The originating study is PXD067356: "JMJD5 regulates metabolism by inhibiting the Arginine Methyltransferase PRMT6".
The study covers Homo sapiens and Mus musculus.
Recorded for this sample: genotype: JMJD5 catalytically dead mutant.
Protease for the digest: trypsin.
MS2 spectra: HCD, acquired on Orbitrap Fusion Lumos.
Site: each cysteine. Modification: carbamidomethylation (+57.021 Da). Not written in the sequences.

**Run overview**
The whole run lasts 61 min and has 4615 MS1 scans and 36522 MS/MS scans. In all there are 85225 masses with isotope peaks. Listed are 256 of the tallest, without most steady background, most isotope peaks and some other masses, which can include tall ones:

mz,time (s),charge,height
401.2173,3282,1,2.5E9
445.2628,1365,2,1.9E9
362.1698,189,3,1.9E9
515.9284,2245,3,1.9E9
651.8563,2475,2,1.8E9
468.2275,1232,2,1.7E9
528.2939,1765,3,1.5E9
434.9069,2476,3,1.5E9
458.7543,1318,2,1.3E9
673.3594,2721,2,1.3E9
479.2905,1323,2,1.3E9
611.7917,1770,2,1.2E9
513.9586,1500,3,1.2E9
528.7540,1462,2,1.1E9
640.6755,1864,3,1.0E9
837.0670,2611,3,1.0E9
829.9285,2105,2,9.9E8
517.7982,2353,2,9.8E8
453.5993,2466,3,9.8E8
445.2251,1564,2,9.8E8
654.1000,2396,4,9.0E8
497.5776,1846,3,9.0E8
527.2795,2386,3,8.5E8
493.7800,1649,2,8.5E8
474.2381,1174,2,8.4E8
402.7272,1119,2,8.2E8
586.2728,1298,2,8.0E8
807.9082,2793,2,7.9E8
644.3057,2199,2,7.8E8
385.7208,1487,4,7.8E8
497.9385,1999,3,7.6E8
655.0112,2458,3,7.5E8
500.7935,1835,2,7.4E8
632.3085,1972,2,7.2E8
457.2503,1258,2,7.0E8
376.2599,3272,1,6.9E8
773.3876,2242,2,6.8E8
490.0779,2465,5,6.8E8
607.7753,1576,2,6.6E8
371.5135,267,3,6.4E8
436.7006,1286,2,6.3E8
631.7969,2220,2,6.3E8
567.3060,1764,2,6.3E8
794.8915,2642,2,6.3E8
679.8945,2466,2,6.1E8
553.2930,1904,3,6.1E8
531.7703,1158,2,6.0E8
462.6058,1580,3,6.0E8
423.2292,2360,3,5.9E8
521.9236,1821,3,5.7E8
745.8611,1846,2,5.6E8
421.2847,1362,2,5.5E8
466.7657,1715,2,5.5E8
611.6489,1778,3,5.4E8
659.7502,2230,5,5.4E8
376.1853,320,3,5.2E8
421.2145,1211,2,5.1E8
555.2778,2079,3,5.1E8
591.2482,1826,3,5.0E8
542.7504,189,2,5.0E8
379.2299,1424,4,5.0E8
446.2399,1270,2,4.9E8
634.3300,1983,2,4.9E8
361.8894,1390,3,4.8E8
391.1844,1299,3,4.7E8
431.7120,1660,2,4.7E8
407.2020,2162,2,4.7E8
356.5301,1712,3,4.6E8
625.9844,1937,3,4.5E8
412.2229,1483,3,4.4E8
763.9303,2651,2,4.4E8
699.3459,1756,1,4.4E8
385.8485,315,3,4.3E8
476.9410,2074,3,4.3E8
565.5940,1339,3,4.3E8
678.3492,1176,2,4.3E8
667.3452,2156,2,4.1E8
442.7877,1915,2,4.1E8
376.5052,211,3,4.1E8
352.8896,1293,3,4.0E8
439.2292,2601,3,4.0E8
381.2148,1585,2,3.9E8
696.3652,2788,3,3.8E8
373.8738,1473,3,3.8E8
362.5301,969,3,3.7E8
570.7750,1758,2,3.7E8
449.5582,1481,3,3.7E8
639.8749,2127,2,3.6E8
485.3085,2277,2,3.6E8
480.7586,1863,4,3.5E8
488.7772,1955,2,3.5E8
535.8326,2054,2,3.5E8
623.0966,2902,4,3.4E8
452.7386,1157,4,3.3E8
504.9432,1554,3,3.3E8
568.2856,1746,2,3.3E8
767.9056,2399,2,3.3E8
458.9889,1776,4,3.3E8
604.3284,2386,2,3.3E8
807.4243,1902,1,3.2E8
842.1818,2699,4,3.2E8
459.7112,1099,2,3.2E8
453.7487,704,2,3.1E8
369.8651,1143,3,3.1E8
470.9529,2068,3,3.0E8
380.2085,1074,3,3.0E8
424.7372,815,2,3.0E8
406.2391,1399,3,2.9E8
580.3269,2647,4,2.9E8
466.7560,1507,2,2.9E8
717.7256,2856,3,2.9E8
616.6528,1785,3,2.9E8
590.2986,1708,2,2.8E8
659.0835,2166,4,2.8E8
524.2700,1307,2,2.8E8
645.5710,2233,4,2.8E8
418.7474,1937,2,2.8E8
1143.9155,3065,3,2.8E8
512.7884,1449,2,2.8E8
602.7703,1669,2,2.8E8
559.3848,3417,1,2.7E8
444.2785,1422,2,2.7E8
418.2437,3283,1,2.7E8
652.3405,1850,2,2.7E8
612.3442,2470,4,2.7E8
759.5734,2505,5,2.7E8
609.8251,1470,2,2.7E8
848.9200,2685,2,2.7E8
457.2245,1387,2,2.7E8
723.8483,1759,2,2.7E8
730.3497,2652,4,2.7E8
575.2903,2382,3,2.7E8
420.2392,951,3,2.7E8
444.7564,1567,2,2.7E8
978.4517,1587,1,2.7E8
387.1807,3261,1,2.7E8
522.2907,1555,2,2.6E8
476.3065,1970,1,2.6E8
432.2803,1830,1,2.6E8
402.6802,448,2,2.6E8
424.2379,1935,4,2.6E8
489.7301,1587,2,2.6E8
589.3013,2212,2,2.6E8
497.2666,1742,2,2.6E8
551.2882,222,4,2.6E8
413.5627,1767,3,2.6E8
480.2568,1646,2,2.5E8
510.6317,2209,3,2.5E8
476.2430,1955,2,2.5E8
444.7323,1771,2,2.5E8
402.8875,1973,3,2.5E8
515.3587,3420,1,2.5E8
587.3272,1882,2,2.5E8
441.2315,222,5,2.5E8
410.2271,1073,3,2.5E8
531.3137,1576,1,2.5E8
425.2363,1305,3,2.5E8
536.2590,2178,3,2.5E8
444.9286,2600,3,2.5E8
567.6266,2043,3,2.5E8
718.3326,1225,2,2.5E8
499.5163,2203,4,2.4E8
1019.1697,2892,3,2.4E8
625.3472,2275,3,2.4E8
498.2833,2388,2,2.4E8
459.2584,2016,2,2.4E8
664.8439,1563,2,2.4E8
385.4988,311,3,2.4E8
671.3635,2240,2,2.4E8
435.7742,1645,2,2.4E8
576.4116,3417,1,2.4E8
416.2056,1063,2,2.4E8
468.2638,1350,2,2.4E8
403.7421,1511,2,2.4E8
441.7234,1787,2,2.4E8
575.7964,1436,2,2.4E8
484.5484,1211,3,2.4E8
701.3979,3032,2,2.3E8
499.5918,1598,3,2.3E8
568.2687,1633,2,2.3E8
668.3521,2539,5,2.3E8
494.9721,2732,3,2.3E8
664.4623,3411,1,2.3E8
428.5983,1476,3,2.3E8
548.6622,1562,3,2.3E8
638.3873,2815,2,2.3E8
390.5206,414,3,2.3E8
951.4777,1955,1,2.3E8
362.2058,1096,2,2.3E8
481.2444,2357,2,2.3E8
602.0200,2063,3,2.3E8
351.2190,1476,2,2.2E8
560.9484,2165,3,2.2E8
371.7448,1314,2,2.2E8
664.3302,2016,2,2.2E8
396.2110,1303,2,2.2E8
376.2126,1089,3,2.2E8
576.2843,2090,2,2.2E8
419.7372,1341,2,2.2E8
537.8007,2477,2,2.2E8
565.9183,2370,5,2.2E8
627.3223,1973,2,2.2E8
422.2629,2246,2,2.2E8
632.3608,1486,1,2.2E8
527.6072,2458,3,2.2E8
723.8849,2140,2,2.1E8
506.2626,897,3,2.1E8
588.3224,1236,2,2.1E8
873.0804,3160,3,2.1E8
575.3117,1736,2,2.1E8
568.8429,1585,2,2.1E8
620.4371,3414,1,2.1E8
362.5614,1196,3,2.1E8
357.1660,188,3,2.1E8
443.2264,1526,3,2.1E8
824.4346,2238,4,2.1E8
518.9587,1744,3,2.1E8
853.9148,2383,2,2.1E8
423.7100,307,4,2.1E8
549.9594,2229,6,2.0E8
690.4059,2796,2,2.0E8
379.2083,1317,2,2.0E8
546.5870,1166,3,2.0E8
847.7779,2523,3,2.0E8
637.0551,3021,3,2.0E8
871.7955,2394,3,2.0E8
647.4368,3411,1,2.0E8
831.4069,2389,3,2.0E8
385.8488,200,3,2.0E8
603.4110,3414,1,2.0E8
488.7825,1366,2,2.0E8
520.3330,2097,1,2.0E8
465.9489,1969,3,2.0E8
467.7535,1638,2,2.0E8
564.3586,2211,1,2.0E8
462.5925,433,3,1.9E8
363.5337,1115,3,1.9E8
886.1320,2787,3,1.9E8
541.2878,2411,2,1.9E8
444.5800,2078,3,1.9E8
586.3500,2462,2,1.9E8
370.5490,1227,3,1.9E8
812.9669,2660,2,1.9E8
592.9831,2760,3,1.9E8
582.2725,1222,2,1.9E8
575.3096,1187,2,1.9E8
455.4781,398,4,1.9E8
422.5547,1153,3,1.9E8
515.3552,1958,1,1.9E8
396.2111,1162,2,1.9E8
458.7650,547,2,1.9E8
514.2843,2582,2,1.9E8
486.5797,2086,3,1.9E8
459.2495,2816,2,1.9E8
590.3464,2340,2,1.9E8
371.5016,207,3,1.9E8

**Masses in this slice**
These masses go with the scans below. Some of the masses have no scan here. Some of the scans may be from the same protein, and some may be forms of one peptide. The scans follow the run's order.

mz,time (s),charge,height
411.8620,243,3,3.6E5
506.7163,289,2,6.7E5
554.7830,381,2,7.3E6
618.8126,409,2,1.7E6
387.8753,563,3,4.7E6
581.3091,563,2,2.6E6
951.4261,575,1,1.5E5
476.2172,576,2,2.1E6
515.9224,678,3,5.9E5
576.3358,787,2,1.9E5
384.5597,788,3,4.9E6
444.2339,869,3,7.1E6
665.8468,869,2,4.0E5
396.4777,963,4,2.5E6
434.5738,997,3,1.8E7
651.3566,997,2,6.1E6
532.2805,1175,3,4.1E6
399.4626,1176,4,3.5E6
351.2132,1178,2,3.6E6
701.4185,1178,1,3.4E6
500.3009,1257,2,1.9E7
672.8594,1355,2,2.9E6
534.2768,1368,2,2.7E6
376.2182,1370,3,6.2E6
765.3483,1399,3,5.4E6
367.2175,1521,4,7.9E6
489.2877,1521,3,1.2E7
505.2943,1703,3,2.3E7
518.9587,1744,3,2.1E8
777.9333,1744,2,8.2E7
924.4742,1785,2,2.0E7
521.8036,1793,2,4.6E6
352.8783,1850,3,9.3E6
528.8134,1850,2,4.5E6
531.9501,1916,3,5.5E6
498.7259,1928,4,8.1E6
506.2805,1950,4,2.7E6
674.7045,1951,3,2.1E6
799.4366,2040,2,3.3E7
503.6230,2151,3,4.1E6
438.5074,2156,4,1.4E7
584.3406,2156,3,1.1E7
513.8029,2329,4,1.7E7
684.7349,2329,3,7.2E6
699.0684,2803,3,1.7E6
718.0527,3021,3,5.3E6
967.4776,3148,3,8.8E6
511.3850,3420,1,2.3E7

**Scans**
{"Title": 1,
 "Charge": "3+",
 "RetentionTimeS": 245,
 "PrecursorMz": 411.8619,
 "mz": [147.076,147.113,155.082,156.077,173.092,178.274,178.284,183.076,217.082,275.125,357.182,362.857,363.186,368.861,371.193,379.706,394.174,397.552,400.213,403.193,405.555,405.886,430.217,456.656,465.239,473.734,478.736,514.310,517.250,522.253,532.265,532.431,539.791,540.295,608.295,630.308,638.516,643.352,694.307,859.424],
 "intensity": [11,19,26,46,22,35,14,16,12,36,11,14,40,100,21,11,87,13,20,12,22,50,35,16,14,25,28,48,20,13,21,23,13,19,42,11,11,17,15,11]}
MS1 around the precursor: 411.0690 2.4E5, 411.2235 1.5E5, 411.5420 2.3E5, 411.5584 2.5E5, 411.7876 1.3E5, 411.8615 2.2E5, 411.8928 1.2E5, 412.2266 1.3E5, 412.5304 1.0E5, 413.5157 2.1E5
Best hit: EASSSEEPRNK (firm)
Protein: NK-tumor recognition protein (NKTR, P30414)
Annotated peaks:
147.11 → y1
173.09 → a2
183.08 → b2-H2O
430.22 → y7(2+)
473.73 → y8(2+)
514.31 → y4
517.25 → y9(2+)
643.35 → y5
859.42 → y7

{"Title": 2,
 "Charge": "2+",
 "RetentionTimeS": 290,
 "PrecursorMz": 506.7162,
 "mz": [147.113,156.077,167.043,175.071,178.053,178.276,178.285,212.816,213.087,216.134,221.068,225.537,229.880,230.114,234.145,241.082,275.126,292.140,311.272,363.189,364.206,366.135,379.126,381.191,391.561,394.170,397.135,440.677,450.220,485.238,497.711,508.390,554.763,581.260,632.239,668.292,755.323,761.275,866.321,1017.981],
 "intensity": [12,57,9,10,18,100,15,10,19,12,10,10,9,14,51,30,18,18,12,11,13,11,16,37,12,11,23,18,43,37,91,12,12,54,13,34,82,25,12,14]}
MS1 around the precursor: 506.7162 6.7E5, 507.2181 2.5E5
Best hit: QESSMSESK (firm)
Protein: NK-tumor recognition protein (NKTR, P30414)
Annotated peaks:
147.11 → y1
175.07 → int(SS)
216.13 → y2-H2O
230.11 → a2
234.15 → y2
241.08 → b2-NH3
363.19 → y3
450.22 → y4
497.71 → parent-H2O(2+)
581.26 → y5
632.24 → b6-H2O
668.29 → y6
755.32 → y7
761.28 → b7-H2O
866.32 → b8

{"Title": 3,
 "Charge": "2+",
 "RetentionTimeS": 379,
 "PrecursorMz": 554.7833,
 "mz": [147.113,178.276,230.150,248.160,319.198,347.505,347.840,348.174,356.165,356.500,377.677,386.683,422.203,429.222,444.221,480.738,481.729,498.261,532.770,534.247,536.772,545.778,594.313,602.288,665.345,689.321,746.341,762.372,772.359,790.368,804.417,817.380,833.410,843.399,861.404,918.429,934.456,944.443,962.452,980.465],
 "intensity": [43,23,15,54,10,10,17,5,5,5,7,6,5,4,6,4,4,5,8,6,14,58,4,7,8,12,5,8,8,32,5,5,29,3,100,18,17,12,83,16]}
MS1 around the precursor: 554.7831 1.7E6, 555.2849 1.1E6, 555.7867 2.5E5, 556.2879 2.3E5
Best hit: (+42.01)-ASSRASSTATK (firm)
Protein: a variant or close relative of U4/U6 small nuclear ribonucleoprotein Prp4 (PRPF4, O43172)
Annotated peaks:
147.11 → y1
230.15 → y2-H2O
248.16 → y2
319.20 → y3
386.68 → b8-H2O(2+)
422.20 → b9-H2O(2+)
444.22 → b4
481.73 → b10(2+)
498.26 → y10(2+)
545.78 → parent-H2O(2+)
594.31 → y6
602.29 → b6
665.35 → y7
689.32 → b7
762.37 → a8
772.36 → b8-H2O
790.37 → b8
804.42 → y8-NH3
833.41 → a9
843.40 → b9-H2O
861.40 → b9
934.46 → a10
944.44 → b10-H2O
962.45 → b10

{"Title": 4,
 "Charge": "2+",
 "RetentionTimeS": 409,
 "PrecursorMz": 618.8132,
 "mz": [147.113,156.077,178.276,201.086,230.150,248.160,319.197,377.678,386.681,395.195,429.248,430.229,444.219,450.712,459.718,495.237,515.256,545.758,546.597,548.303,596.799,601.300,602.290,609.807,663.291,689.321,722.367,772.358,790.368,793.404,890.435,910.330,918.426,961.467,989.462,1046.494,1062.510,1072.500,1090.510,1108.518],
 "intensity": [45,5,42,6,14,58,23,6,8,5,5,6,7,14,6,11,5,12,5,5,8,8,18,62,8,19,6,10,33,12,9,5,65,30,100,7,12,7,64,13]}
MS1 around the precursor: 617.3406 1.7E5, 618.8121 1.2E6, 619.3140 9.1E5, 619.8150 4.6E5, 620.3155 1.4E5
Best hit: (+42.01)-ASSRASSTQATK (firm)
Protein: U4/U6 small nuclear ribonucleoprotein Prp4 (PRPF4, O43172)
Annotated peaks:
147.11 → y1
201.09 → b2
230.15 → y2-H2O
248.16 → y2
319.20 → y3
386.68 → b8-H2O(2+)
429.25 → y4-H2O
430.23 → y4-NH3
444.22 → b4
450.71 → b9-H2O(2+)
459.72 → b9(2+)
495.24 → b10(2+)
515.26 → b5
545.76 → b11(2+)
548.30 → y5
602.29 → b6
609.81 → parent-H2O(2+)
689.32 → b7
722.37 → y7
772.36 → b8-H2O
790.37 → b8
793.40 → y8
890.44 → a9
918.43 → b9
961.47 → a10
989.46 → b10
1062.51 → a11
1072.50 → b11-H2O
1090.51 → b11

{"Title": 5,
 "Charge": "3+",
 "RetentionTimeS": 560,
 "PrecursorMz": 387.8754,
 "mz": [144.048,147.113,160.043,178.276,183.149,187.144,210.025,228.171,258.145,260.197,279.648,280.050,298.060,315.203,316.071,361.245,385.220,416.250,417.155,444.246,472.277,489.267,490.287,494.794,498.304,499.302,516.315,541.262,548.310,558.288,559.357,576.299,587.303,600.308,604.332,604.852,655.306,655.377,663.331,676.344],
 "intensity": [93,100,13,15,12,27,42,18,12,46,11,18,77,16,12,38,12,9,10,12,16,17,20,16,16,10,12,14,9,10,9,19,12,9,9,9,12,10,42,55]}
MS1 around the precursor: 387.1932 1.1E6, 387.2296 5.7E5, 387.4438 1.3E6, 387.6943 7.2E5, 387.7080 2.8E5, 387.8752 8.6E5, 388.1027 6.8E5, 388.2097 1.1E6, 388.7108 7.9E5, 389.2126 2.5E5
Best hit: KVSENNETIK (firm)
Protein: NK-tumor recognition protein (NKTR, P30414)
Annotated peaks:
147.11 → y1
228.17 → b2
260.20 → y2
279.65 → b5(2+)
315.20 → b3
361.25 → y3
416.25 → a4
444.25 → b4
472.28 → y4-H2O
490.29 → y4
541.26 → b5-NH3
558.29 → b5
587.30 → y5-NH3
604.33 → y5
655.31 → b6-NH3

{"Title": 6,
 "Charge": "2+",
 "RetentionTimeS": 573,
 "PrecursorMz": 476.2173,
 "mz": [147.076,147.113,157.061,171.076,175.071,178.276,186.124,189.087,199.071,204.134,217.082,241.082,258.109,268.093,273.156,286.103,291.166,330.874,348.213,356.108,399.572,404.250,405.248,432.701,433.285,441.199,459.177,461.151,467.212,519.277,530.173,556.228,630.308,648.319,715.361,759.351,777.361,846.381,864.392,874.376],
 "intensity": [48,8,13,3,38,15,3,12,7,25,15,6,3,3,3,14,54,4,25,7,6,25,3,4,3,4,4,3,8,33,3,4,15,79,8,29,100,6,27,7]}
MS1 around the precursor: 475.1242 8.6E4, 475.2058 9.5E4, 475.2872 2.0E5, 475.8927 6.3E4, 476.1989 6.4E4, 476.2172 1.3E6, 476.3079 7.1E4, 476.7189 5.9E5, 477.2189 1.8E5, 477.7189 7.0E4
Best hit: SSEEDLSGK (firm)
Protein: NK-tumor recognition protein (NKTR, P30414)
Annotated peaks:
147.08 → a2
147.11 → y1
157.06 → b2-H2O
175.07 → b2
186.12 → y2-H2O
189.09 → int(SE-CO)
199.07 → int(SE-H2O)
204.13 → y2
217.08 → int(SE)
273.16 → y3-H2O
286.10 → b3-H2O
291.17 → y3
404.25 → y4
432.70 → y8(2+)
461.15 → int(SEED)
467.21 → parent-H2O(2+)
519.28 → y5
530.17 → b5-H2O
630.31 → y6-H2O
648.32 → y6
759.35 → y7-H2O
777.36 → y7
846.38 → y8-H2O
864.39 → y8

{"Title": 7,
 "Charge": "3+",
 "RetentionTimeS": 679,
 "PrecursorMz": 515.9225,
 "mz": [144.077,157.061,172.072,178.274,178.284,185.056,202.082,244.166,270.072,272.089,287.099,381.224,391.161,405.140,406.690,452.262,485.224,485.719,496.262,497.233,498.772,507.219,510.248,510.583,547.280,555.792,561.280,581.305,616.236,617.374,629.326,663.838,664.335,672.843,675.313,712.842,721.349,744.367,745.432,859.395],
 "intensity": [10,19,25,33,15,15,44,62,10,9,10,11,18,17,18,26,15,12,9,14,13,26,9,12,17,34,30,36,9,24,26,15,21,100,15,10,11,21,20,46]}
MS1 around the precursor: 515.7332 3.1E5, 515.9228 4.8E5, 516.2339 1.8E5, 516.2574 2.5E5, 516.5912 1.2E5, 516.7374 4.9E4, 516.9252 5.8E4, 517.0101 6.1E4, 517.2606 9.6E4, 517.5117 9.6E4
Best hit: SNSFNNHQGVRTGK (good)
Protein: Zinc finger protein 776 (ZNF776, Q68DI1)
Annotated peaks:
185.06 → b2-NH3
202.08 → b2
272.09 → b3-NH3
498.77 → y9(2+)
510.25 → parent-NH3(3+)
510.58 → parent-NH3(3+) M+1
547.28 → y10-NH3(2+)
555.79 → y10(2+)
617.37 → y6
629.33 → y11(2+)
663.84 → y12-H2O(2+)
664.34 → y12-NH3(2+)
672.84 → y12(2+)
721.35 → y13-NH3(2+)
745.43 → y7

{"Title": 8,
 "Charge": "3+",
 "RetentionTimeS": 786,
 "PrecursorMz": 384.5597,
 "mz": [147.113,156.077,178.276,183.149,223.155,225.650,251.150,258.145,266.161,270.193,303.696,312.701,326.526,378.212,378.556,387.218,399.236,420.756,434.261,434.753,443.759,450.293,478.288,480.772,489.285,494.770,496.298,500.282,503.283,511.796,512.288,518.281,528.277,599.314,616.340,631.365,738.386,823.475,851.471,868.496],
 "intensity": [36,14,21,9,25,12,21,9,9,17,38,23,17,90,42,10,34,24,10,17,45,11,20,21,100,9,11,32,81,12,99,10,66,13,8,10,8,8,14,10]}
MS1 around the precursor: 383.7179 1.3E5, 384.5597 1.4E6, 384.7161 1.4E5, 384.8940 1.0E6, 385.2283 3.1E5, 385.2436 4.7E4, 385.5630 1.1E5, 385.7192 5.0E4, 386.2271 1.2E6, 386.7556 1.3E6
Best hit: RLEEARLHK (firm)
Protein: U4/U6 small nuclear ribonucleoprotein Prp4 (PRPF4, O43172)
Annotated peaks:
147.11 → y1
223.16 → int(LH-CO)
251.15 → int(LH)
266.16 → y2-H2O
270.19 → b2
312.70 → y5(2+)
378.21 → b6(2+)
378.56 → parent-H2O(3+)
399.24 → b3
434.75 → b7(2+)
478.29 → int(ARLH)
489.29 → y8-H2O(2+)
494.77 → b8-NH3(2+)
500.28 → a4
503.28 → b8(2+)
528.28 → b4
599.31 → b5
738.39 → b6-NH3
851.47 → b7-NH3
868.50 → b7

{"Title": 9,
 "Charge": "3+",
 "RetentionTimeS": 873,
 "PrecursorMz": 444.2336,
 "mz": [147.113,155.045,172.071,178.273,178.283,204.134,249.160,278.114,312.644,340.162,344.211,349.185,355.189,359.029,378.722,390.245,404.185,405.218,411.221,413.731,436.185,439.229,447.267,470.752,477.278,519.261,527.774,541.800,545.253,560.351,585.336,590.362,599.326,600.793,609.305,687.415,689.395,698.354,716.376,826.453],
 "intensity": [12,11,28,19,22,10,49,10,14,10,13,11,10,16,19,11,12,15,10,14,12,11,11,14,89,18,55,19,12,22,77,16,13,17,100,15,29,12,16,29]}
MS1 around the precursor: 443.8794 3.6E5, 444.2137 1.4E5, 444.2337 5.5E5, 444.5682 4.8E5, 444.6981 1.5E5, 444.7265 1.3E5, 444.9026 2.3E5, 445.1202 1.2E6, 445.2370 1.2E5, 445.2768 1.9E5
Best hit: LYNNHEIRSGK (firm)
Protein: Heterogeneous nuclear ribonucleoprotein Q (SYNCRIP, O60506)
Annotated peaks:
147.11 → y1
204.13 → y2
249.16 → a2
278.11 → int(YN)
405.22 → y7-NH3(2+)
413.73 → y7(2+)
447.27 → y4
470.75 → y8(2+)
519.26 → y9-NH3(2+)
527.77 → y9(2+)
560.35 → y5
600.79 → y10-NH3(2+)
609.31 → y10(2+)
689.40 → y6
826.45 → y7

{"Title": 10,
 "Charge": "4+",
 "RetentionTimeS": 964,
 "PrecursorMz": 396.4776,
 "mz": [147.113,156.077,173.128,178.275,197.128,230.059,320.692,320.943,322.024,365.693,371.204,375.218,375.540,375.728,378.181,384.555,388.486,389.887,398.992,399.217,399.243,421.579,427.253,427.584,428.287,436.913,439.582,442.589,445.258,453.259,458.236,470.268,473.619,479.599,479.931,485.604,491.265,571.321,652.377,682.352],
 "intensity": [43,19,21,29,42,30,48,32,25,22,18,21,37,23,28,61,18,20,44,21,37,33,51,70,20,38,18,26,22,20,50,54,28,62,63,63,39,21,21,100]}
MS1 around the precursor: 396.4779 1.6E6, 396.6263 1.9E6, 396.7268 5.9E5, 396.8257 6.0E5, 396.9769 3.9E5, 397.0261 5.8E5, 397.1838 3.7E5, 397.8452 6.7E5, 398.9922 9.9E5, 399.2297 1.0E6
Best hit: no confident match

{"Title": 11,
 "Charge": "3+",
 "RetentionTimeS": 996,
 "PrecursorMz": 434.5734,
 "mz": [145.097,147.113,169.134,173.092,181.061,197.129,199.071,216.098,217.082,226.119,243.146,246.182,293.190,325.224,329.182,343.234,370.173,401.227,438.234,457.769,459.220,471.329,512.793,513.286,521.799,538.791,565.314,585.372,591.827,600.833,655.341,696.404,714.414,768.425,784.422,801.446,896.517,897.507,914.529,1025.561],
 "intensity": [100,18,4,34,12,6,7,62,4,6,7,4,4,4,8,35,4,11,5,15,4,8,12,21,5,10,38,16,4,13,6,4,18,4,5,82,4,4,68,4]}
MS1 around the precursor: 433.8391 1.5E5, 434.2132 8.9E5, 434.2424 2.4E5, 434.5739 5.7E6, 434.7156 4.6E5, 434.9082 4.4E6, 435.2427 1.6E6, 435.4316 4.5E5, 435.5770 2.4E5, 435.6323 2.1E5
Best hit: TASQLSENKPVK (firm)
Protein: NK-tumor recognition protein (NKTR, P30414)
Annotated peaks:
145.10 → a2
147.11 → y1
169.13 → int(PV-CO)
173.09 → b2
197.13 → int(PV)
199.07 → int(SE-H2O)
216.10 → int(SQ)
217.08 → int(SE)
243.15 → int(NK)
246.18 → y2
293.19 → y5(2+)
325.22 → y3-H2O
329.18 → int(SQL)
343.23 → y3
370.17 → b4-H2O
401.23 → y7(2+)
457.77 → y8(2+)
459.22 → int(SENK)
471.33 → y4
512.79 → y9-H2O(2+)
513.29 → y9-NH3(2+)
521.80 → y9(2+)
565.31 → y10(2+)
585.37 → y5
591.83 → y11-H2O(2+)
600.83 → y11(2+)
696.40 → y6-H2O
714.41 → y6
784.42 → y7-NH3
801.45 → y7
896.52 → y8-H2O
897.51 → y8-NH3
914.53 → y8
1025.56 → y9-NH3

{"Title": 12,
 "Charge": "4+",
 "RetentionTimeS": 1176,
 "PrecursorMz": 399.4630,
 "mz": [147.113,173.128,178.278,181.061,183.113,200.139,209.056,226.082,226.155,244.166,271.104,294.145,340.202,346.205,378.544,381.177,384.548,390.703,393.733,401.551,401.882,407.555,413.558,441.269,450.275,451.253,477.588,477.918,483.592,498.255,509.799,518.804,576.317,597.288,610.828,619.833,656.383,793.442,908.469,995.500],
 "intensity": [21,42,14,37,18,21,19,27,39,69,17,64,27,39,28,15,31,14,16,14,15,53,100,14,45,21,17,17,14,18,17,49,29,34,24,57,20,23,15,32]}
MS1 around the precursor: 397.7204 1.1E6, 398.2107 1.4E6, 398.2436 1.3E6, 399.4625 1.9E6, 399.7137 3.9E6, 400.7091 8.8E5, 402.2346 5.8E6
Best hit: ENLSDHLRNGSKPK (firm)
Protein: NK-tumor recognition protein (NKTR, P30414)
Annotated peaks:
147.11 → y1
226.08 → b2-H2O
226.16 → y2-H2O
244.17 → y2
346.21 → y9(3+)
384.55 → y10(3+)
393.73 → y7(2+)
413.56 → y11(3+)
441.27 → y8-H2O(2+)
450.28 → y8(2+)
451.25 → y12(3+)
509.80 → y9-H2O(2+)
518.80 → y9(2+)
576.32 → y10(2+)
610.83 → y11-H2O(2+)
619.83 → y11(2+)

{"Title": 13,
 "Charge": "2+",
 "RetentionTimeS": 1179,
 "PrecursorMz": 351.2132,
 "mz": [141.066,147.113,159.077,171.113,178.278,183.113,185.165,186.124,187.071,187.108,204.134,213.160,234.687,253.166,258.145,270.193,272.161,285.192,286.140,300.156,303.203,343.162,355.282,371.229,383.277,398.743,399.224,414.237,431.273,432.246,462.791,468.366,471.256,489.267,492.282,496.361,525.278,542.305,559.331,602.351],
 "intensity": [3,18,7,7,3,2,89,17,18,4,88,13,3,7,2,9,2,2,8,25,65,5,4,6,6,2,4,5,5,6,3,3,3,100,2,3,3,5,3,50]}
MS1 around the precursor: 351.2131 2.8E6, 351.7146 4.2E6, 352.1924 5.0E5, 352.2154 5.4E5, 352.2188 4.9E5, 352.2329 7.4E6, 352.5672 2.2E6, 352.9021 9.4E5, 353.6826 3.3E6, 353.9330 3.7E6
Best hit: VLGEVGK (firm)
Protein: NK-tumor recognition protein (NKTR, P30414)
Annotated peaks:
147.11 → y1
159.08 → int(GE-CO)
171.11 → int(LG)
185.17 → a2
186.12 → y2-H2O
187.07 → int(GE)
187.11 → y2-NH3
204.13 → y2
213.16 → b2
285.19 → y3-H2O
286.14 → int(GEV)
300.16 → int(LGE)
303.20 → y3
343.16 → int(GEVG)
371.23 → a4
399.22 → b4
414.24 → y4-H2O
432.25 → y4
471.26 → y5-H2O
489.27 → y5
602.35 → y6

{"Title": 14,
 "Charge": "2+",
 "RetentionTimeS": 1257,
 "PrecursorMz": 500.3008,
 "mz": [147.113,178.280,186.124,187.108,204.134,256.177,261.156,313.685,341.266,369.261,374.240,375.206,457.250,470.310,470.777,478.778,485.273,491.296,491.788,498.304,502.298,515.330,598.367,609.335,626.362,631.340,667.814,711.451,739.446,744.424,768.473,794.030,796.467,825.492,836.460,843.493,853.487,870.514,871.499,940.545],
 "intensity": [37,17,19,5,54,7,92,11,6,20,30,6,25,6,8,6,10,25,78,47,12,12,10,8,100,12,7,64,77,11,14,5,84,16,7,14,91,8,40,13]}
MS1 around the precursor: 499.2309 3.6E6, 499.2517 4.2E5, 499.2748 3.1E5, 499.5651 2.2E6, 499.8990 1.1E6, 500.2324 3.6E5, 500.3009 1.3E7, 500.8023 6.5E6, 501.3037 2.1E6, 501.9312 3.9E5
Best hit: RVIEQLGGK (firm)
Protein: V-type proton ATPase subunit H (ATP6V1H, Q9UI12)
Annotated peaks:
147.11 → y1
186.12 → y2-H2O
187.11 → y2-NH3
204.13 → y2
256.18 → b2
261.16 → y3
313.69 → b5(2+)
341.27 → a3
369.26 → b3
374.24 → y4
470.31 → a4
485.27 → y5-NH3
491.30 → parent-H2O(2+)
491.79 → parent-NH3(2+)
498.30 → b4
502.30 → y5
598.37 → a5
609.34 → b5-NH3
626.36 → b5
631.34 → y6
711.45 → a6
739.45 → b6
744.42 → y7
768.47 → a7
796.47 → b7
825.49 → a8
836.46 → b8-NH3
843.49 → y8
853.49 → b8

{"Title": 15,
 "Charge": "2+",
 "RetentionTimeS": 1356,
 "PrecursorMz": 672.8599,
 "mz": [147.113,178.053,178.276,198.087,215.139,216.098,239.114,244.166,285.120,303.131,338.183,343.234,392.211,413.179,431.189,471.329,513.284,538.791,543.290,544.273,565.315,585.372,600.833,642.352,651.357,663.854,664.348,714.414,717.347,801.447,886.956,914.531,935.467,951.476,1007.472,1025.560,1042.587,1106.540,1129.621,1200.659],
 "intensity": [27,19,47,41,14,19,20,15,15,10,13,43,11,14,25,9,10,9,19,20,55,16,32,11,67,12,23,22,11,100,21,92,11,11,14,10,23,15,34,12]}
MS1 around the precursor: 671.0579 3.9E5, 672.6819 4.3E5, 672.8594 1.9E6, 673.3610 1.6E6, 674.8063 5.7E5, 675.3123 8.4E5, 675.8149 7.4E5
Against scan 11, this peptide measures about 43.01 Da heavier. Recurring here: that scan's y3, y4, y5, y6, y7, y8, y10(2+) and y11(2+). Moved by the same mass: that scan's b2 to 216.10.
Best hit: (+43.01)-TASQLSENKPVK (good)
Protein: NK-tumor recognition protein (NKTR, P30414)
Annotated peaks:
147.11 → y1
198.09 → b2-H2O
216.10 → b2
285.12 → b3-H2O
303.13 → b3
343.23 → y3
413.18 → b4-H2O
431.19 → b4
471.33 → y4
513.28 → y9-NH3(2+)
544.27 → b5
565.32 → y10(2+)
585.37 → y5
600.83 → y11(2+)
663.85 → parent-H2O(2+)
664.35 → parent-NH3(2+)
714.41 → y6
801.45 → y7
914.53 → y8
1025.56 → y9-NH3
1042.59 → y9
1129.62 → y10
1200.66 → y11

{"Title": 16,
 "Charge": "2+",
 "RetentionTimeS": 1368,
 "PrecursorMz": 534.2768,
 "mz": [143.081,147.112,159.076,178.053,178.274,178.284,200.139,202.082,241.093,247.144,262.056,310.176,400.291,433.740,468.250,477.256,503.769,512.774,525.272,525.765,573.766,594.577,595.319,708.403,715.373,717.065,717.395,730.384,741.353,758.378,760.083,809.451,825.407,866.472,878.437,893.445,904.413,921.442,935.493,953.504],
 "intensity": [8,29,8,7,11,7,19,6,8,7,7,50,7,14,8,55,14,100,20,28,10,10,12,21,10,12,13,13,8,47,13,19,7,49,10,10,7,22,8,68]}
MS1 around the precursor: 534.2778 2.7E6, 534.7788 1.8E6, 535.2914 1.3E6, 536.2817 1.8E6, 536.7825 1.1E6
Best hit: (+43.01)-ASGTLREYK (good)
Protein: Large ribosomal subunit protein eL20 (RPL18A, Q02543)
Annotated peaks:
147.11 → y1
159.08 → int(GT)
202.08 → b2
241.09 → b3-H2O
310.18 → y2
433.74 → y7(2+)
468.25 → y8-H2O(2+)
477.26 → y8(2+)
525.27 → parent-H2O(2+)
525.77 → parent-NH3(2+)
595.32 → y4
708.40 → y5
730.38 → a7
741.35 → b7-NH3
758.38 → b7
809.45 → y6
866.47 → y7
893.45 → a8
904.41 → b8-NH3
921.44 → b8
935.49 → y8-H2O
953.50 → y8

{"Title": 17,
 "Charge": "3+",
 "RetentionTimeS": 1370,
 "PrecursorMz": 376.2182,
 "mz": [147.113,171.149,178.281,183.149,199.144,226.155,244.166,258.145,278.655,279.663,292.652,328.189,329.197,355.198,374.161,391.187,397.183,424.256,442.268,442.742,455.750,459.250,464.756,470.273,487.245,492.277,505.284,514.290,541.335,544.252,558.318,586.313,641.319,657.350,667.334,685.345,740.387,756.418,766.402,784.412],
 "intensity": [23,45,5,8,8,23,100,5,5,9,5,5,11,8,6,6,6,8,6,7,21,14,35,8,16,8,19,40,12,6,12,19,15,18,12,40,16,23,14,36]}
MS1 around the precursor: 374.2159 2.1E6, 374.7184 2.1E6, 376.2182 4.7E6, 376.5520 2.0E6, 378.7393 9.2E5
Best hit: VVGRCLPTPK (firm)
Protein: Large ribosomal subunit protein eL20 (RPL18A, Q02543)
Annotated peaks:
147.11 → y1
171.15 → a2
199.14 → b2
226.16 → y2-H2O
244.17 → y2
328.19 → y3-NH3
374.16 → int(GRC)
424.26 → y4-H2O
442.27 → y4
455.75 → y8-H2O(2+)
464.76 → y8(2+)
487.25 → int(GRCL)
505.28 → y9-H2O(2+)
514.29 → y9(2+)

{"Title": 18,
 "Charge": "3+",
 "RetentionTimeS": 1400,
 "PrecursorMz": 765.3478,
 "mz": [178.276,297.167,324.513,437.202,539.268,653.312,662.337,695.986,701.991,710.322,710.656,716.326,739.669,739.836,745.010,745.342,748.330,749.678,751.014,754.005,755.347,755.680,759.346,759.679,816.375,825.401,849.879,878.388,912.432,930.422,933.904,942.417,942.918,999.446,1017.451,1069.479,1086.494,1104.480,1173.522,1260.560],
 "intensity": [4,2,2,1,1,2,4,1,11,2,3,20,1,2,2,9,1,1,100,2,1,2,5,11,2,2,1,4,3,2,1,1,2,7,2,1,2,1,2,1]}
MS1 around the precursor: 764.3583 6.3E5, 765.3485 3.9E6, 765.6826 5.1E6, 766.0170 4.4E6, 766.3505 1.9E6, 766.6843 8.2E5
Best hit: no confident match

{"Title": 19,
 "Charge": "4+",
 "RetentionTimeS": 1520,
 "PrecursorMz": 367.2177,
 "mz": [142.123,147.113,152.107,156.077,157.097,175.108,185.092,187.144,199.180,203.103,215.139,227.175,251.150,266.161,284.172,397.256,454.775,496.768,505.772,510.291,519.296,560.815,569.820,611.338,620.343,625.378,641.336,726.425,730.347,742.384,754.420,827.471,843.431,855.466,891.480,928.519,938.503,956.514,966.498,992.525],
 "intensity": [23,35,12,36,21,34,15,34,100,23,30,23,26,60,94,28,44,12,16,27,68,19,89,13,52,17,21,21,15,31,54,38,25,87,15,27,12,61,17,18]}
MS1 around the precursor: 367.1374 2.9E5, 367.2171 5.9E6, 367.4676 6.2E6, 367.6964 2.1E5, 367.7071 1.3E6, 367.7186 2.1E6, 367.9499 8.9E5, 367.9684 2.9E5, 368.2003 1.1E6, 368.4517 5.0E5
Best hit: ILTTEGRNALIHK (firm)
Protein: ATP-dependent RNA helicase A (DHX9, Q08211)
Annotated peaks:
147.11 → y1
175.11 → int(TT-CO)
185.09 → int(TT-H2O)
187.14 → int(LT-CO)
199.18 → a2
203.10 → int(TT)
215.14 → int(LT)
227.18 → b2
251.15 → int(IH)
266.16 → y2-H2O
284.17 → y2
397.26 → y3
454.78 → y8(2+)
510.29 → y9-H2O(2+)
519.30 → y9(2+)
560.82 → y10-H2O(2+)
569.82 → y10(2+)
611.34 → y11-H2O(2+)
620.34 → y11(2+)
928.52 → a9
938.50 → b9-H2O
956.51 → b9

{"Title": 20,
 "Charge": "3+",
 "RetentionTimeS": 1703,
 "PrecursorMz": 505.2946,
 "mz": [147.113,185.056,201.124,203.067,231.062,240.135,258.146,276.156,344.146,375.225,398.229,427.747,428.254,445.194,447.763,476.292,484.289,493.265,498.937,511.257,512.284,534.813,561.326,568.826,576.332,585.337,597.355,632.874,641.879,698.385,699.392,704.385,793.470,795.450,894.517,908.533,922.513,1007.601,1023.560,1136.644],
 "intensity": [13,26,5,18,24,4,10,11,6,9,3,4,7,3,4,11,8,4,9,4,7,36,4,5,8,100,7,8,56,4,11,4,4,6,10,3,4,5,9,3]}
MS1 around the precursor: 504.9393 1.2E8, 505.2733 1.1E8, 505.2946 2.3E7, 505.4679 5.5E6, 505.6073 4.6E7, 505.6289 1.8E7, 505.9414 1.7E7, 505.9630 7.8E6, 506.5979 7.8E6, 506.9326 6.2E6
Best hit: RRILIPSDIESSK (good)
Protein: NK-tumor recognition protein (NKTR, P30414)
Annotated peaks:
147.11 → y1
476.29 → b8(2+)
597.36 → b10(2+)
Likely interfering peptide: DDLTTIRHSVVEK, charge 3, m/z 504.94; its peaks: b2 231.06, y2 276.16, b3 344.15, y3 375.23, b4 445.19, y5 561.33, y6 698.39

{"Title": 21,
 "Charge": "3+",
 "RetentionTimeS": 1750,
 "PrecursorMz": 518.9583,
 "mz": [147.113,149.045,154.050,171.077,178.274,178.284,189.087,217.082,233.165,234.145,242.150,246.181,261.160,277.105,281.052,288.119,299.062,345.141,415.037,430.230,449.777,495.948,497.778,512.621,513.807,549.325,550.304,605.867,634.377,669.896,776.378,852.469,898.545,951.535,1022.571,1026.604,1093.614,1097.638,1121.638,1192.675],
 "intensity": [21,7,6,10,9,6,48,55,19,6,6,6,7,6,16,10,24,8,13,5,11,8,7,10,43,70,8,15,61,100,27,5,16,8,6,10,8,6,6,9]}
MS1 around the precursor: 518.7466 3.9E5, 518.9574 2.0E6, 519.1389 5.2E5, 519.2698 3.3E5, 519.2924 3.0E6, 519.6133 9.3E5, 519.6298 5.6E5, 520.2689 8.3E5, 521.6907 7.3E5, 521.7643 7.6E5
Best hit: SEAGLAGAPARAVSAVK (firm)
Protein: AP-3 complex subunit sigma-1 (AP3S1, Q92572)
Annotated peaks:
147.11 → y1
189.09 → a2
217.08 → b2
242.15 → int(AGL)
246.18 → y2
288.12 → b3
345.14 → b4
449.78 → y9(2+)
513.81 → y11(2+)
549.33 → y12(2+)
605.87 → y13(2+)
634.38 → y14(2+)
669.90 → y15(2+)
898.55 → y9
1026.60 → y11
1097.64 → y12

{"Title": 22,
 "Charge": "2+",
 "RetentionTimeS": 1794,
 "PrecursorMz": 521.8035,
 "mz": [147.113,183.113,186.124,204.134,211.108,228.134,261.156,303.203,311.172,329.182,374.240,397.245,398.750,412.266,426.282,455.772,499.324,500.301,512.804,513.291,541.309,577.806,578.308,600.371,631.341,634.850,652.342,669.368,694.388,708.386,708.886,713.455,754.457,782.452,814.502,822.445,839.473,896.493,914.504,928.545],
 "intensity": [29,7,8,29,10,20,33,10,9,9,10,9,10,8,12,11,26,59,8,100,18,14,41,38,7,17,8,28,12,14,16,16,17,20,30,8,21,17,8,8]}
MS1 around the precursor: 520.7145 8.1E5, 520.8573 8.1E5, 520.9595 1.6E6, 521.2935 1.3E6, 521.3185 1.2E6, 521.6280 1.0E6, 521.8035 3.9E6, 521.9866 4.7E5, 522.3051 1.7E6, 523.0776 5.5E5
Against scan 14, the neutral mass is about 43.01 Da heavier. The peaks in common include scan 14's y1, y2, y3, y4 and y6. Shifted by that mass: scan 14's b3 to 412.27, b4 to 541.31, b5 to 669.37, b6 to 782.45, b7 to 839.47.
Best hit: (+43.01)-RVIEQLGGK (fair)
Protein: V-type proton ATPase subunit H (ATP6V1H, Q9UI12), if the peptide is right
Annotated peaks:
147.11 → y1
186.12 → y2-H2O
204.13 → y2
228.13 → int(LGG)
261.16 → y3
374.24 → y4
412.27 → b3
512.80 → parent-H2O(2+)
513.29 → parent-NH3(2+)
541.31 → b4
631.34 → y6
652.34 → b5-NH3
669.37 → b5
754.46 → a6
782.45 → b6
822.45 → b7-NH3
839.47 → b7
896.49 → b8

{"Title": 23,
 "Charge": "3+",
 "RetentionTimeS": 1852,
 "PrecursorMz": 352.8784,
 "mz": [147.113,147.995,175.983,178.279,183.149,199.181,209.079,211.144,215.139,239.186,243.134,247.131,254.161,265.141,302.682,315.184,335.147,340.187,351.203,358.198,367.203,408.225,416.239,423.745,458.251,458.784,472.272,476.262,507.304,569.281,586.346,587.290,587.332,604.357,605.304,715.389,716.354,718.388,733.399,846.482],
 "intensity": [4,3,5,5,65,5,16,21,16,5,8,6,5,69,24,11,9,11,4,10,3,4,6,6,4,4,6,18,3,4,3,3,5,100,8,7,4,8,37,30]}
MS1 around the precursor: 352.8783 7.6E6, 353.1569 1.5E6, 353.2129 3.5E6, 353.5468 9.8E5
Best hit: LPIEPRFGK (firm)
Protein: ATP-dependent RNA helicase A (DHX9, Q08211)
Annotated peaks:
147.11 → y1
183.15 → a2
211.14 → b2
215.14 → int(IE-CO)
243.13 → int(IE)
254.16 → int(PR)
302.68 → y5(2+)
315.18 → y8(3+)
340.19 → int(PIE)
351.20 → y3
358.20 → y6-H2O(2+)
367.20 → y6(2+)
423.75 → y7(2+)
458.25 → int(PRFG)
472.27 → y8(2+)
507.30 → y4
587.33 → y5-NH3
604.36 → y5
715.39 → y6-H2O
733.40 → y6
846.48 → y7

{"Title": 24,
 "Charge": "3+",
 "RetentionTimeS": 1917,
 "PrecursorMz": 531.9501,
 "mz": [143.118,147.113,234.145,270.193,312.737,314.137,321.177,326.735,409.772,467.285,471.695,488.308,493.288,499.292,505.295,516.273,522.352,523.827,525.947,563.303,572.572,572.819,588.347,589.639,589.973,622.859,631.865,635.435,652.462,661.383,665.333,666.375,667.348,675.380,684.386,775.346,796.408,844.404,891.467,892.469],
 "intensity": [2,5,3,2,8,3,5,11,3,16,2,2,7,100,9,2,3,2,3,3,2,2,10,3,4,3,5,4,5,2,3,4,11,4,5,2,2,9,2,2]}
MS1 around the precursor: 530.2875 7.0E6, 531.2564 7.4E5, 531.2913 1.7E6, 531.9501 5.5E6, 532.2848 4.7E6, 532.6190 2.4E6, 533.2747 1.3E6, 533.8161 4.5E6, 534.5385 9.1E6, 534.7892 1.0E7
Best hit: RRILIPS(+79.97)DIESSK (firm)
Protein: NK-tumor recognition protein (NKTR, P30414)
Annotated peaks:
147.11 → y1
234.15 → y2
270.19 → b4(2+)
321.18 → y3
326.74 → b5(2+)
409.77 → b7-H3PO4(2+)
467.29 → b8-H3PO4(2+)
471.70 → y8(2+)
499.29 → parent-H3PO4(3+)
516.27 → b8(2+)
522.35 → b4-NH3
523.83 → b9-H3PO4(2+)
525.95 → parent-H2O(3+)
563.30 → y5
572.82 → b9(2+)
588.35 → b10-H3PO4(2+)
631.87 → b11-H3PO4(2+)
635.44 → b5-NH3
652.46 → b5
675.38 → b12-H3PO4(2+)
844.40 → y8-H3PO4

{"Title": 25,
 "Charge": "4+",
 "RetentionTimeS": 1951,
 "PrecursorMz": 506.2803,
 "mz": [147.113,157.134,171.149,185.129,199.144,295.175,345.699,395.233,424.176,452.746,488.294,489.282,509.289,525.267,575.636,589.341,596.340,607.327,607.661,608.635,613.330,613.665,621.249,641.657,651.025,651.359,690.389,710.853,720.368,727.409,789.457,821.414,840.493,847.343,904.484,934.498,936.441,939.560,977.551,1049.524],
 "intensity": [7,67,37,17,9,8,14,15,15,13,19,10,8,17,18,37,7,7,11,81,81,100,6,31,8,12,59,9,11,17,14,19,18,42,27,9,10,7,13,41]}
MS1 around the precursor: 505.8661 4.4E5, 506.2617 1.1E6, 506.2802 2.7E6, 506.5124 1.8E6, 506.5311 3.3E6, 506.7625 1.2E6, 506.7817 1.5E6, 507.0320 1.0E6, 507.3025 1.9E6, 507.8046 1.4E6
Best hit: ALLERTGYTLDVTTGQRK (firm)
Protein: Heterogeneous nuclear ribonucleoprotein Q (SYNCRIP, O60506) (or a close relative)
Annotated peaks:
147.11 → y1
157.13 → a2
185.13 → b2
295.18 → y5(2+)
345.70 → y6(2+)
395.23 → y7(2+)
452.75 → b8(2+)
488.29 → y4
509.29 → y9(2+)
575.64 → y15(3+)
589.34 → y5
613.33 → y16(3+)
613.67 → y16(3+) M+1
651.03 → y17(3+)
651.36 → y17(3+) M+1
690.39 → y6
789.46 → y7
904.48 → b8

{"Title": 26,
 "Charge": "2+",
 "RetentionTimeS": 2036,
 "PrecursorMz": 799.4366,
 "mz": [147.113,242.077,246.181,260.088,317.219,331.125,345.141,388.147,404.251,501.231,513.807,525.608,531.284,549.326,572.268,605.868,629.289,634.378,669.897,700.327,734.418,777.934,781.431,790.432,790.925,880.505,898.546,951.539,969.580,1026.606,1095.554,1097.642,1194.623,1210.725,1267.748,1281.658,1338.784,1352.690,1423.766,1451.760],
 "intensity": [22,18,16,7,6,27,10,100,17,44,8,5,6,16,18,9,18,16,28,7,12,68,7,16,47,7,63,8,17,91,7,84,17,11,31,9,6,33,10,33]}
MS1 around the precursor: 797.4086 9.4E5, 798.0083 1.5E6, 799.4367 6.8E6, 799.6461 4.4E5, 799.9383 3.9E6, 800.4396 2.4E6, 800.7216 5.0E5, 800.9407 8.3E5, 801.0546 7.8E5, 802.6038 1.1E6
Compared with scan 21, this peptide measures about 43.01 Da heavier. Shared peaks include scan 21's y9, y11, y11(2+), y12, y12(2+), y13(2+), y14(2+) and y15(2+). Moved by the same mass: that scan's b2 to 260.09, b3 to 331.13, b4 to 388.15.
Best hit: (+43.01)-SEAGLAGAPARAVSAVK (good)
Protein: AP-3 complex subunit sigma-1 (AP3S1, Q92572)
Annotated peaks:
147.11 → y1
242.08 → b2-H2O
246.18 → y2
260.09 → b2
317.22 → y3
331.13 → b3
388.15 → b4
404.25 → y4
501.23 → b5
513.81 → y11(2+)
549.33 → y12(2+)
572.27 → b6
605.87 → y13(2+)
629.29 → b7
634.38 → y14(2+)
669.90 → y15(2+)
700.33 → b8
734.42 → y16(2+)
790.43 → parent-H2O(2+)
790.93 → parent-NH3(2+)
898.55 → y9
969.58 → y10
1026.61 → y11
1095.55 → b12
1097.64 → y12
1194.62 → b13
1210.73 → y13
1267.75 → y14
1281.66 → b14
1338.78 → y15
1352.69 → b15
1423.77 → a16
1451.76 → b16

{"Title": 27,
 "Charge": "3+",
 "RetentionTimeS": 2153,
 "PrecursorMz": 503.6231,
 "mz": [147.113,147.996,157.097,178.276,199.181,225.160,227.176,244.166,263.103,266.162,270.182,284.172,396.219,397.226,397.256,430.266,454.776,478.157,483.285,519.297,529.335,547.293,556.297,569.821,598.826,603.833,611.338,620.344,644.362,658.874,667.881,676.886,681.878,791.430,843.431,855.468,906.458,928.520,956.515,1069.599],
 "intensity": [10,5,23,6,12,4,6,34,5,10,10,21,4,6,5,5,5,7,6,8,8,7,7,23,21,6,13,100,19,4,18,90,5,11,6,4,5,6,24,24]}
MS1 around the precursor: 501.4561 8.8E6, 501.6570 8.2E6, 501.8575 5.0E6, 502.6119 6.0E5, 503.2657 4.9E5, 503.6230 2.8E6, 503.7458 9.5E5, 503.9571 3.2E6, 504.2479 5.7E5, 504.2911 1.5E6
Against scan 19, this peptide measures about 43.01 Da heavier. Shared peaks include scan 19's y1, y2, y3, y8(2+), y9(2+), y10(2+) and y11(2+). Shifted by that mass: scan 19's b2 to 270.18.
Best hit: (+43.01)-ILTTEGRNALIHK (good)
Protein: ATP-dependent RNA helicase A (DHX9, Q08211)
Annotated peaks:
147.11 → y1
157.10 → b1
199.18 → int(LI-CO)
227.18 → int(LI)
266.16 → y2-H2O
270.18 → b2
284.17 → y2
397.26 → y3
454.78 → y8(2+)
519.30 → y9(2+)
569.82 → y10(2+)
611.34 → y11-H2O(2+)
620.34 → y11(2+)
667.88 → y12-H2O(2+)
676.89 → y12(2+)
681.88 → b12(2+)

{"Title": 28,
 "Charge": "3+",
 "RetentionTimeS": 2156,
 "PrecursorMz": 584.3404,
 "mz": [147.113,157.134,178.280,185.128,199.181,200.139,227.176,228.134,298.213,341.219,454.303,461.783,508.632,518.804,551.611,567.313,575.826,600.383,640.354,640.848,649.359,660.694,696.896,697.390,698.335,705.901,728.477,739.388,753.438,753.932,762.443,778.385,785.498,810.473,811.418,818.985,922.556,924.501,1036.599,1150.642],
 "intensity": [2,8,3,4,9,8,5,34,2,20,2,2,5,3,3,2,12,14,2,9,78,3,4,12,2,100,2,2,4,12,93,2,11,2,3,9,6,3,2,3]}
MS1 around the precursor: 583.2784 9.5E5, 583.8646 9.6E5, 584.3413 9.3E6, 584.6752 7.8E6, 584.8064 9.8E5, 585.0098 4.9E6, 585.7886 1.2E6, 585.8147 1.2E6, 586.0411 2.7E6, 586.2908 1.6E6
Best hit: (+43.01)-AILIFNNHGKPRLSK (good)
Protein: AP-3 complex subunit sigma-1 (AP3S1, Q92572)
Annotated peaks:
147.11 → y1
199.18 → int(IL-CO)
200.14 → a2
227.18 → int(IL)
228.13 → b2
341.22 → b3
454.30 → b4
461.78 → y8(2+)
508.63 → y13(3+)
518.80 → y9(2+)
567.31 → b10-H2O(2+)
575.83 → y10(2+)
600.38 → y5
640.35 → y11-H2O(2+)
640.85 → y11-NH3(2+)
649.36 → y11(2+)
696.90 → y12-H2O(2+)
705.90 → y12(2+)
728.48 → y6
753.44 → y13-H2O(2+)
753.93 → y13-NH3(2+)
762.44 → y13(2+)
785.50 → y7
810.47 → y14-NH3(2+)
818.99 → y14(2+)
922.56 → y8
1036.60 → y9
1150.64 → y10

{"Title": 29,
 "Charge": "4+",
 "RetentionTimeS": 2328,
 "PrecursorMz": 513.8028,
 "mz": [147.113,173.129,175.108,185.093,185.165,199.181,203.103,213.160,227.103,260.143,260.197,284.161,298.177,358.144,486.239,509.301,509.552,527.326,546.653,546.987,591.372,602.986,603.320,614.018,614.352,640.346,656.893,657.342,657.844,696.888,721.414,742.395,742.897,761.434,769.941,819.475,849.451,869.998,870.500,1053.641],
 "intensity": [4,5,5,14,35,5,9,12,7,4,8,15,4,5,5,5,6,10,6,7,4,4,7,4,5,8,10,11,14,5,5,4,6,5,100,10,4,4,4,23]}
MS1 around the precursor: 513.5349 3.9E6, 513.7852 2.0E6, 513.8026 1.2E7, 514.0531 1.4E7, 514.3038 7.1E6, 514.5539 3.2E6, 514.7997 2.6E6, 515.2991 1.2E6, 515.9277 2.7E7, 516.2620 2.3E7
Best hit: VLTTVPEMKPQGLRIEIK (firm)
Protein: NK-tumor recognition protein (NKTR, P30414)
Annotated peaks:
147.11 → y1
175.11 → int(TT-CO)
185.09 → int(TT-H2O)
185.17 → a2
203.10 → int(TT)
213.16 → b2
227.10 → int(PE)
260.14 → int(MK)
260.20 → y2
298.18 → int(TVP)
358.14 → int(PEM)
486.24 → int(PEMK)
509.30 → parent-H2O(4+)
509.55 → parent-NH3(4+)
527.33 → y9(2+)
546.65 → y14(3+)
546.99 → y14(3+) M+1
591.37 → y10(2+)
614.02 → y16(3+)
614.35 → y16(3+) M+1
656.89 → y11(2+)
721.41 → y12(2+)
761.43 → y13-NH3(2+)
769.94 → y13(2+)
819.48 → y14(2+)
870.00 → y15(2+)
870.50 → y15(2+) M+1
1053.64 → y9

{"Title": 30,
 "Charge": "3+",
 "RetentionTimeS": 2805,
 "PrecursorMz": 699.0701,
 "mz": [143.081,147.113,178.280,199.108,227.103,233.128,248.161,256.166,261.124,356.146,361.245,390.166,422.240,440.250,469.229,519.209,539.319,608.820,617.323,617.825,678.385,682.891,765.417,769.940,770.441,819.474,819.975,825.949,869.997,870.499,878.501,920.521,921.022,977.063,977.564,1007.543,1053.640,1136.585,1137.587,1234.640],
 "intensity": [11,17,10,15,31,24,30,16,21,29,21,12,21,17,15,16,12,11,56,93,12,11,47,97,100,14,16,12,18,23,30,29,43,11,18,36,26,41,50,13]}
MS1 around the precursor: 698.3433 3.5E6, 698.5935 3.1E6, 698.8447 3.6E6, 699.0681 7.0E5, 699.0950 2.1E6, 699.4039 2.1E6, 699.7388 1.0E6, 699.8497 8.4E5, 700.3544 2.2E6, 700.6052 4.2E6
Best hit: (+43.01)-VLTTVPEMKPQGLRIEIK (speculative)
Protein: NK-tumor recognition protein (NKTR, P30414), if the peptide is right
Annotated peaks:
143.08 → b1
147.11 → y1
256.17 → b2
440.25 → b4-H2O
539.32 → b5-H2O
765.42 → b7-H2O
769.94 → y13(2+)
770.44 → y13(2+) M+1
819.47 → y14(2+)
819.98 → y14(2+) M+1
870.00 → y15(2+)
870.50 → y15(2+) M+1
920.52 → y16(2+)
921.02 → y16(2+) M+1
977.06 → y17(2+)
977.56 → y17(2+) M+1
1053.64 → y9

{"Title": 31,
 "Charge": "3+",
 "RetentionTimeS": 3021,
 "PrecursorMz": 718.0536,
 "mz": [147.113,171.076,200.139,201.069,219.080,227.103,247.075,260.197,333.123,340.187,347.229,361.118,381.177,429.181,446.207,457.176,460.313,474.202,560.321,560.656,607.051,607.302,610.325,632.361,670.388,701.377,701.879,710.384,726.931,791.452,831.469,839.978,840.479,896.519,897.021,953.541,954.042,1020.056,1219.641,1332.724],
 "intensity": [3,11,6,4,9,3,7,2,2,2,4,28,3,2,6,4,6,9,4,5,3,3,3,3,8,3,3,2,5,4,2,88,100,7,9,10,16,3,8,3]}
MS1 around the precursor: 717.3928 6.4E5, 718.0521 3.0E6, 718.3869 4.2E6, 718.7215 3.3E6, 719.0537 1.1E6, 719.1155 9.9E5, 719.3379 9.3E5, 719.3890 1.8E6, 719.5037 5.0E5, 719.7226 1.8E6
Best hit: N(+0.98)MNLPEIPRNINIGDISIK (good)
Protein: AP-3 complex subunit sigma-1 (AP3S1, Q92572)
Annotated peaks:
147.11 → y1
219.08 → a2
227.10 → int(PE)
247.08 → b2
260.20 → y2
333.12 → a3
340.19 → int(LPE)
347.23 → y3
361.12 → b3
446.21 → a4
457.18 → b4-NH3
460.31 → y4
474.20 → b4
632.36 → y6
670.39 → y12(2+)
726.93 → y13(2+)
791.45 → y14(2+)
831.47 → y15-NH3(2+)
839.98 → y15(2+)
840.48 → y15(2+) M+1
896.52 → y16(2+)
897.02 → y16(2+) M+1
953.54 → y17(2+)
954.04 → y17(2+) M+1

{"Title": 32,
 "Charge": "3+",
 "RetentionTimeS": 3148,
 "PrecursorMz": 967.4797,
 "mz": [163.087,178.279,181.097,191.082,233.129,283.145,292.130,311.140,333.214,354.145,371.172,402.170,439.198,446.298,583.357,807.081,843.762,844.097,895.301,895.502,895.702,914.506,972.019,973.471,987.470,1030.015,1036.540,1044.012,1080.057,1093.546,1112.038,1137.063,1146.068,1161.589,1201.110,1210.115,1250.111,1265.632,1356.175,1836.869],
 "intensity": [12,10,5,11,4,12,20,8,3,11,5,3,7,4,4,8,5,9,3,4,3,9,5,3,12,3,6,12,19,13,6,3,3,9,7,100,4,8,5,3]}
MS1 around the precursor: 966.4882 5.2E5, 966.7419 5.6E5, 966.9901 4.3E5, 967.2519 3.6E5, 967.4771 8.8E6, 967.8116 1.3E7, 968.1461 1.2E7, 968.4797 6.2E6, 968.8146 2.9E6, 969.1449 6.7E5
Best hit: (+43.01)-FYQPYSEDTQQQIIRETFHLVSK (good)
Protein: AP-3 complex subunit sigma-1 (AP3S1, Q92572)
Annotated peaks:
163.09 → a1
191.08 → b1
292.13 → int(YQ)
333.21 → y3
354.15 → b2
446.30 → y4
583.36 → y5
807.08 → y20(3+)
914.51 → y15(2+)
972.02 → y16(2+)
1036.54 → y17(2+)
1080.06 → y18(2+)
1161.59 → y19(2+)
1201.11 → y20-H2O(2+)
1210.12 → y20(2+)
1265.63 → y21-NH3(2+)

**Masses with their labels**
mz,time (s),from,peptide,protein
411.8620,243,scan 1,EASSSEEPRNK,NKTR
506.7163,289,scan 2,QESSMSESK,NKTR
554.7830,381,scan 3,(+42.01)-ASSRASSTATK,a variant or close relative of PRPF4
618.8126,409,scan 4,(+42.01)-ASSRASSTQATK,PRPF4
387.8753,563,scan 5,KVSENNETIK,NKTR
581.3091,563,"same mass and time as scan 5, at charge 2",KVSENNETIK,NKTR
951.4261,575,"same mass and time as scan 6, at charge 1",SSEEDLSGK,NKTR
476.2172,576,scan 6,SSEEDLSGK,NKTR
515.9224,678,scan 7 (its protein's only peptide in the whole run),SNSFNNHQGVRTGK,ZNF776 (rests on one peptide)
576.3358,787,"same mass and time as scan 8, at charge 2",RLEEARLHK,PRPF4
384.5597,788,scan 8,RLEEARLHK,PRPF4
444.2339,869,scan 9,LYNNHEIRSGK,SYNCRIP
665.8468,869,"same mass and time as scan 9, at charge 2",LYNNHEIRSGK,SYNCRIP
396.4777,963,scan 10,unknown,-
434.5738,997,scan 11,TASQLSENKPVK,NKTR
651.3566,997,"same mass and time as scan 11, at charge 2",TASQLSENKPVK,NKTR
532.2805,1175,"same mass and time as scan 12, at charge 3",ENLSDHLRNGSKPK,NKTR
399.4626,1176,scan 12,ENLSDHLRNGSKPK,NKTR
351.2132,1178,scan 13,VLGEVGK,NKTR
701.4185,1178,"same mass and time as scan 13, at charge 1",VLGEVGK,NKTR
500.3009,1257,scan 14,RVIEQLGGK,ATP6V1H
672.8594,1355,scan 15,(+43.01)-TASQLSENKPVK,NKTR
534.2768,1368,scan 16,(+43.01)-ASGTLREYK,RPL18A
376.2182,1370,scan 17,VVGRCLPTPK,RPL18A
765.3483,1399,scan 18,unknown,-
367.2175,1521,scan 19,ILTTEGRNALIHK,DHX9
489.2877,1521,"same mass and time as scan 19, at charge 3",ILTTEGRNALIHK,DHX9
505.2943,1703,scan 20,RRILIPSDIESSK,NKTR
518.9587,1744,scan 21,SEAGLAGAPARAVSAVK,AP3S1
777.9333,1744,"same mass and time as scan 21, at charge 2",SEAGLAGAPARAVSAVK,AP3S1
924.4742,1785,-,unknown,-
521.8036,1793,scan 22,(+43.01)-RVIEQLGGK (uncertain),"ATP6V1H, if the peptide is right"
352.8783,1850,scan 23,LPIEPRFGK,DHX9
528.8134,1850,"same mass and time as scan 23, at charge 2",LPIEPRFGK,DHX9
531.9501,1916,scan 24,RRILIPS(+79.97)DIESSK,NKTR
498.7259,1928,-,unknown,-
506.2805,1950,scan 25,ALLERTGYTLDVTTGQRK,SYNCRIP (or a close relative)
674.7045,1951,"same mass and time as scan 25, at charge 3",ALLERTGYTLDVTTGQRK,SYNCRIP (or a close relative)
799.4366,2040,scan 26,(+43.01)-SEAGLAGAPARAVSAVK,AP3S1
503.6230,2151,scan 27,(+43.01)-ILTTEGRNALIHK,DHX9
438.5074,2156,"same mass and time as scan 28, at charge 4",(+43.01)-AILIFNNHGKPRLSK,AP3S1
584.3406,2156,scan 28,(+43.01)-AILIFNNHGKPRLSK,AP3S1
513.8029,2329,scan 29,VLTTVPEMKPQGLRIEIK,NKTR
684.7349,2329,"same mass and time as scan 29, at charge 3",VLTTVPEMKPQGLRIEIK,NKTR
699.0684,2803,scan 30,(+43.01)-VLTTVPEMKPQGLRIEIK (only a guess),"NKTR, if the peptide is right"
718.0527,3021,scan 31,N(+0.98)MNLPEIPRNINIGDISIK,AP3S1
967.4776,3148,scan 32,(+43.01)-FYQPYSEDTQQQIIRETFHLVSK,AP3S1
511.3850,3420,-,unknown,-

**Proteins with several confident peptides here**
- Scans 1, 2, 5, 6, 11, 12, 13, 15, 20, 24 and 29: 9 peptides of NK-tumor recognition protein (NKTR, P30414). These scans cover residues 241-251, 457-469, 570-581, 863-876, 1043-1052, 1061-1069, 1178-1193 and 1250-1267 of its 1462 residues. Scan 30 may belong here too.
- Scans 3, 4 and 8: 3 peptides of U4/U6 small nuclear ribonucleoprotein Prp4 (PRPF4, O43172) or of its close relatives.
- Scans 9 and 25: 2 peptides of Heterogeneous nuclear ribonucleoprotein Q (SYNCRIP, O60506). These scans cover residues 126-143 and 222-232 of its 623 residues. 1 of the peptides could also come from a close relative.
- Scans 16 and 17: 2 peptides of Large ribosomal subunit protein eL20 (RPL18A, Q02543). These scans cover residues 3-21 of its 176 residues.
- Scans 19, 23 and 27: 2 peptides of ATP-dependent RNA helicase A (DHX9, Q08211). These scans cover residues 858-866 and 1012-1024 of its 1270 residues.
- Scans 21, 26, 28, 31 and 32: 4 peptides of AP-3 complex subunit sigma-1 (AP3S1, Q92572). These scans cover residues 4-41 and 150-185 of its 193 residues.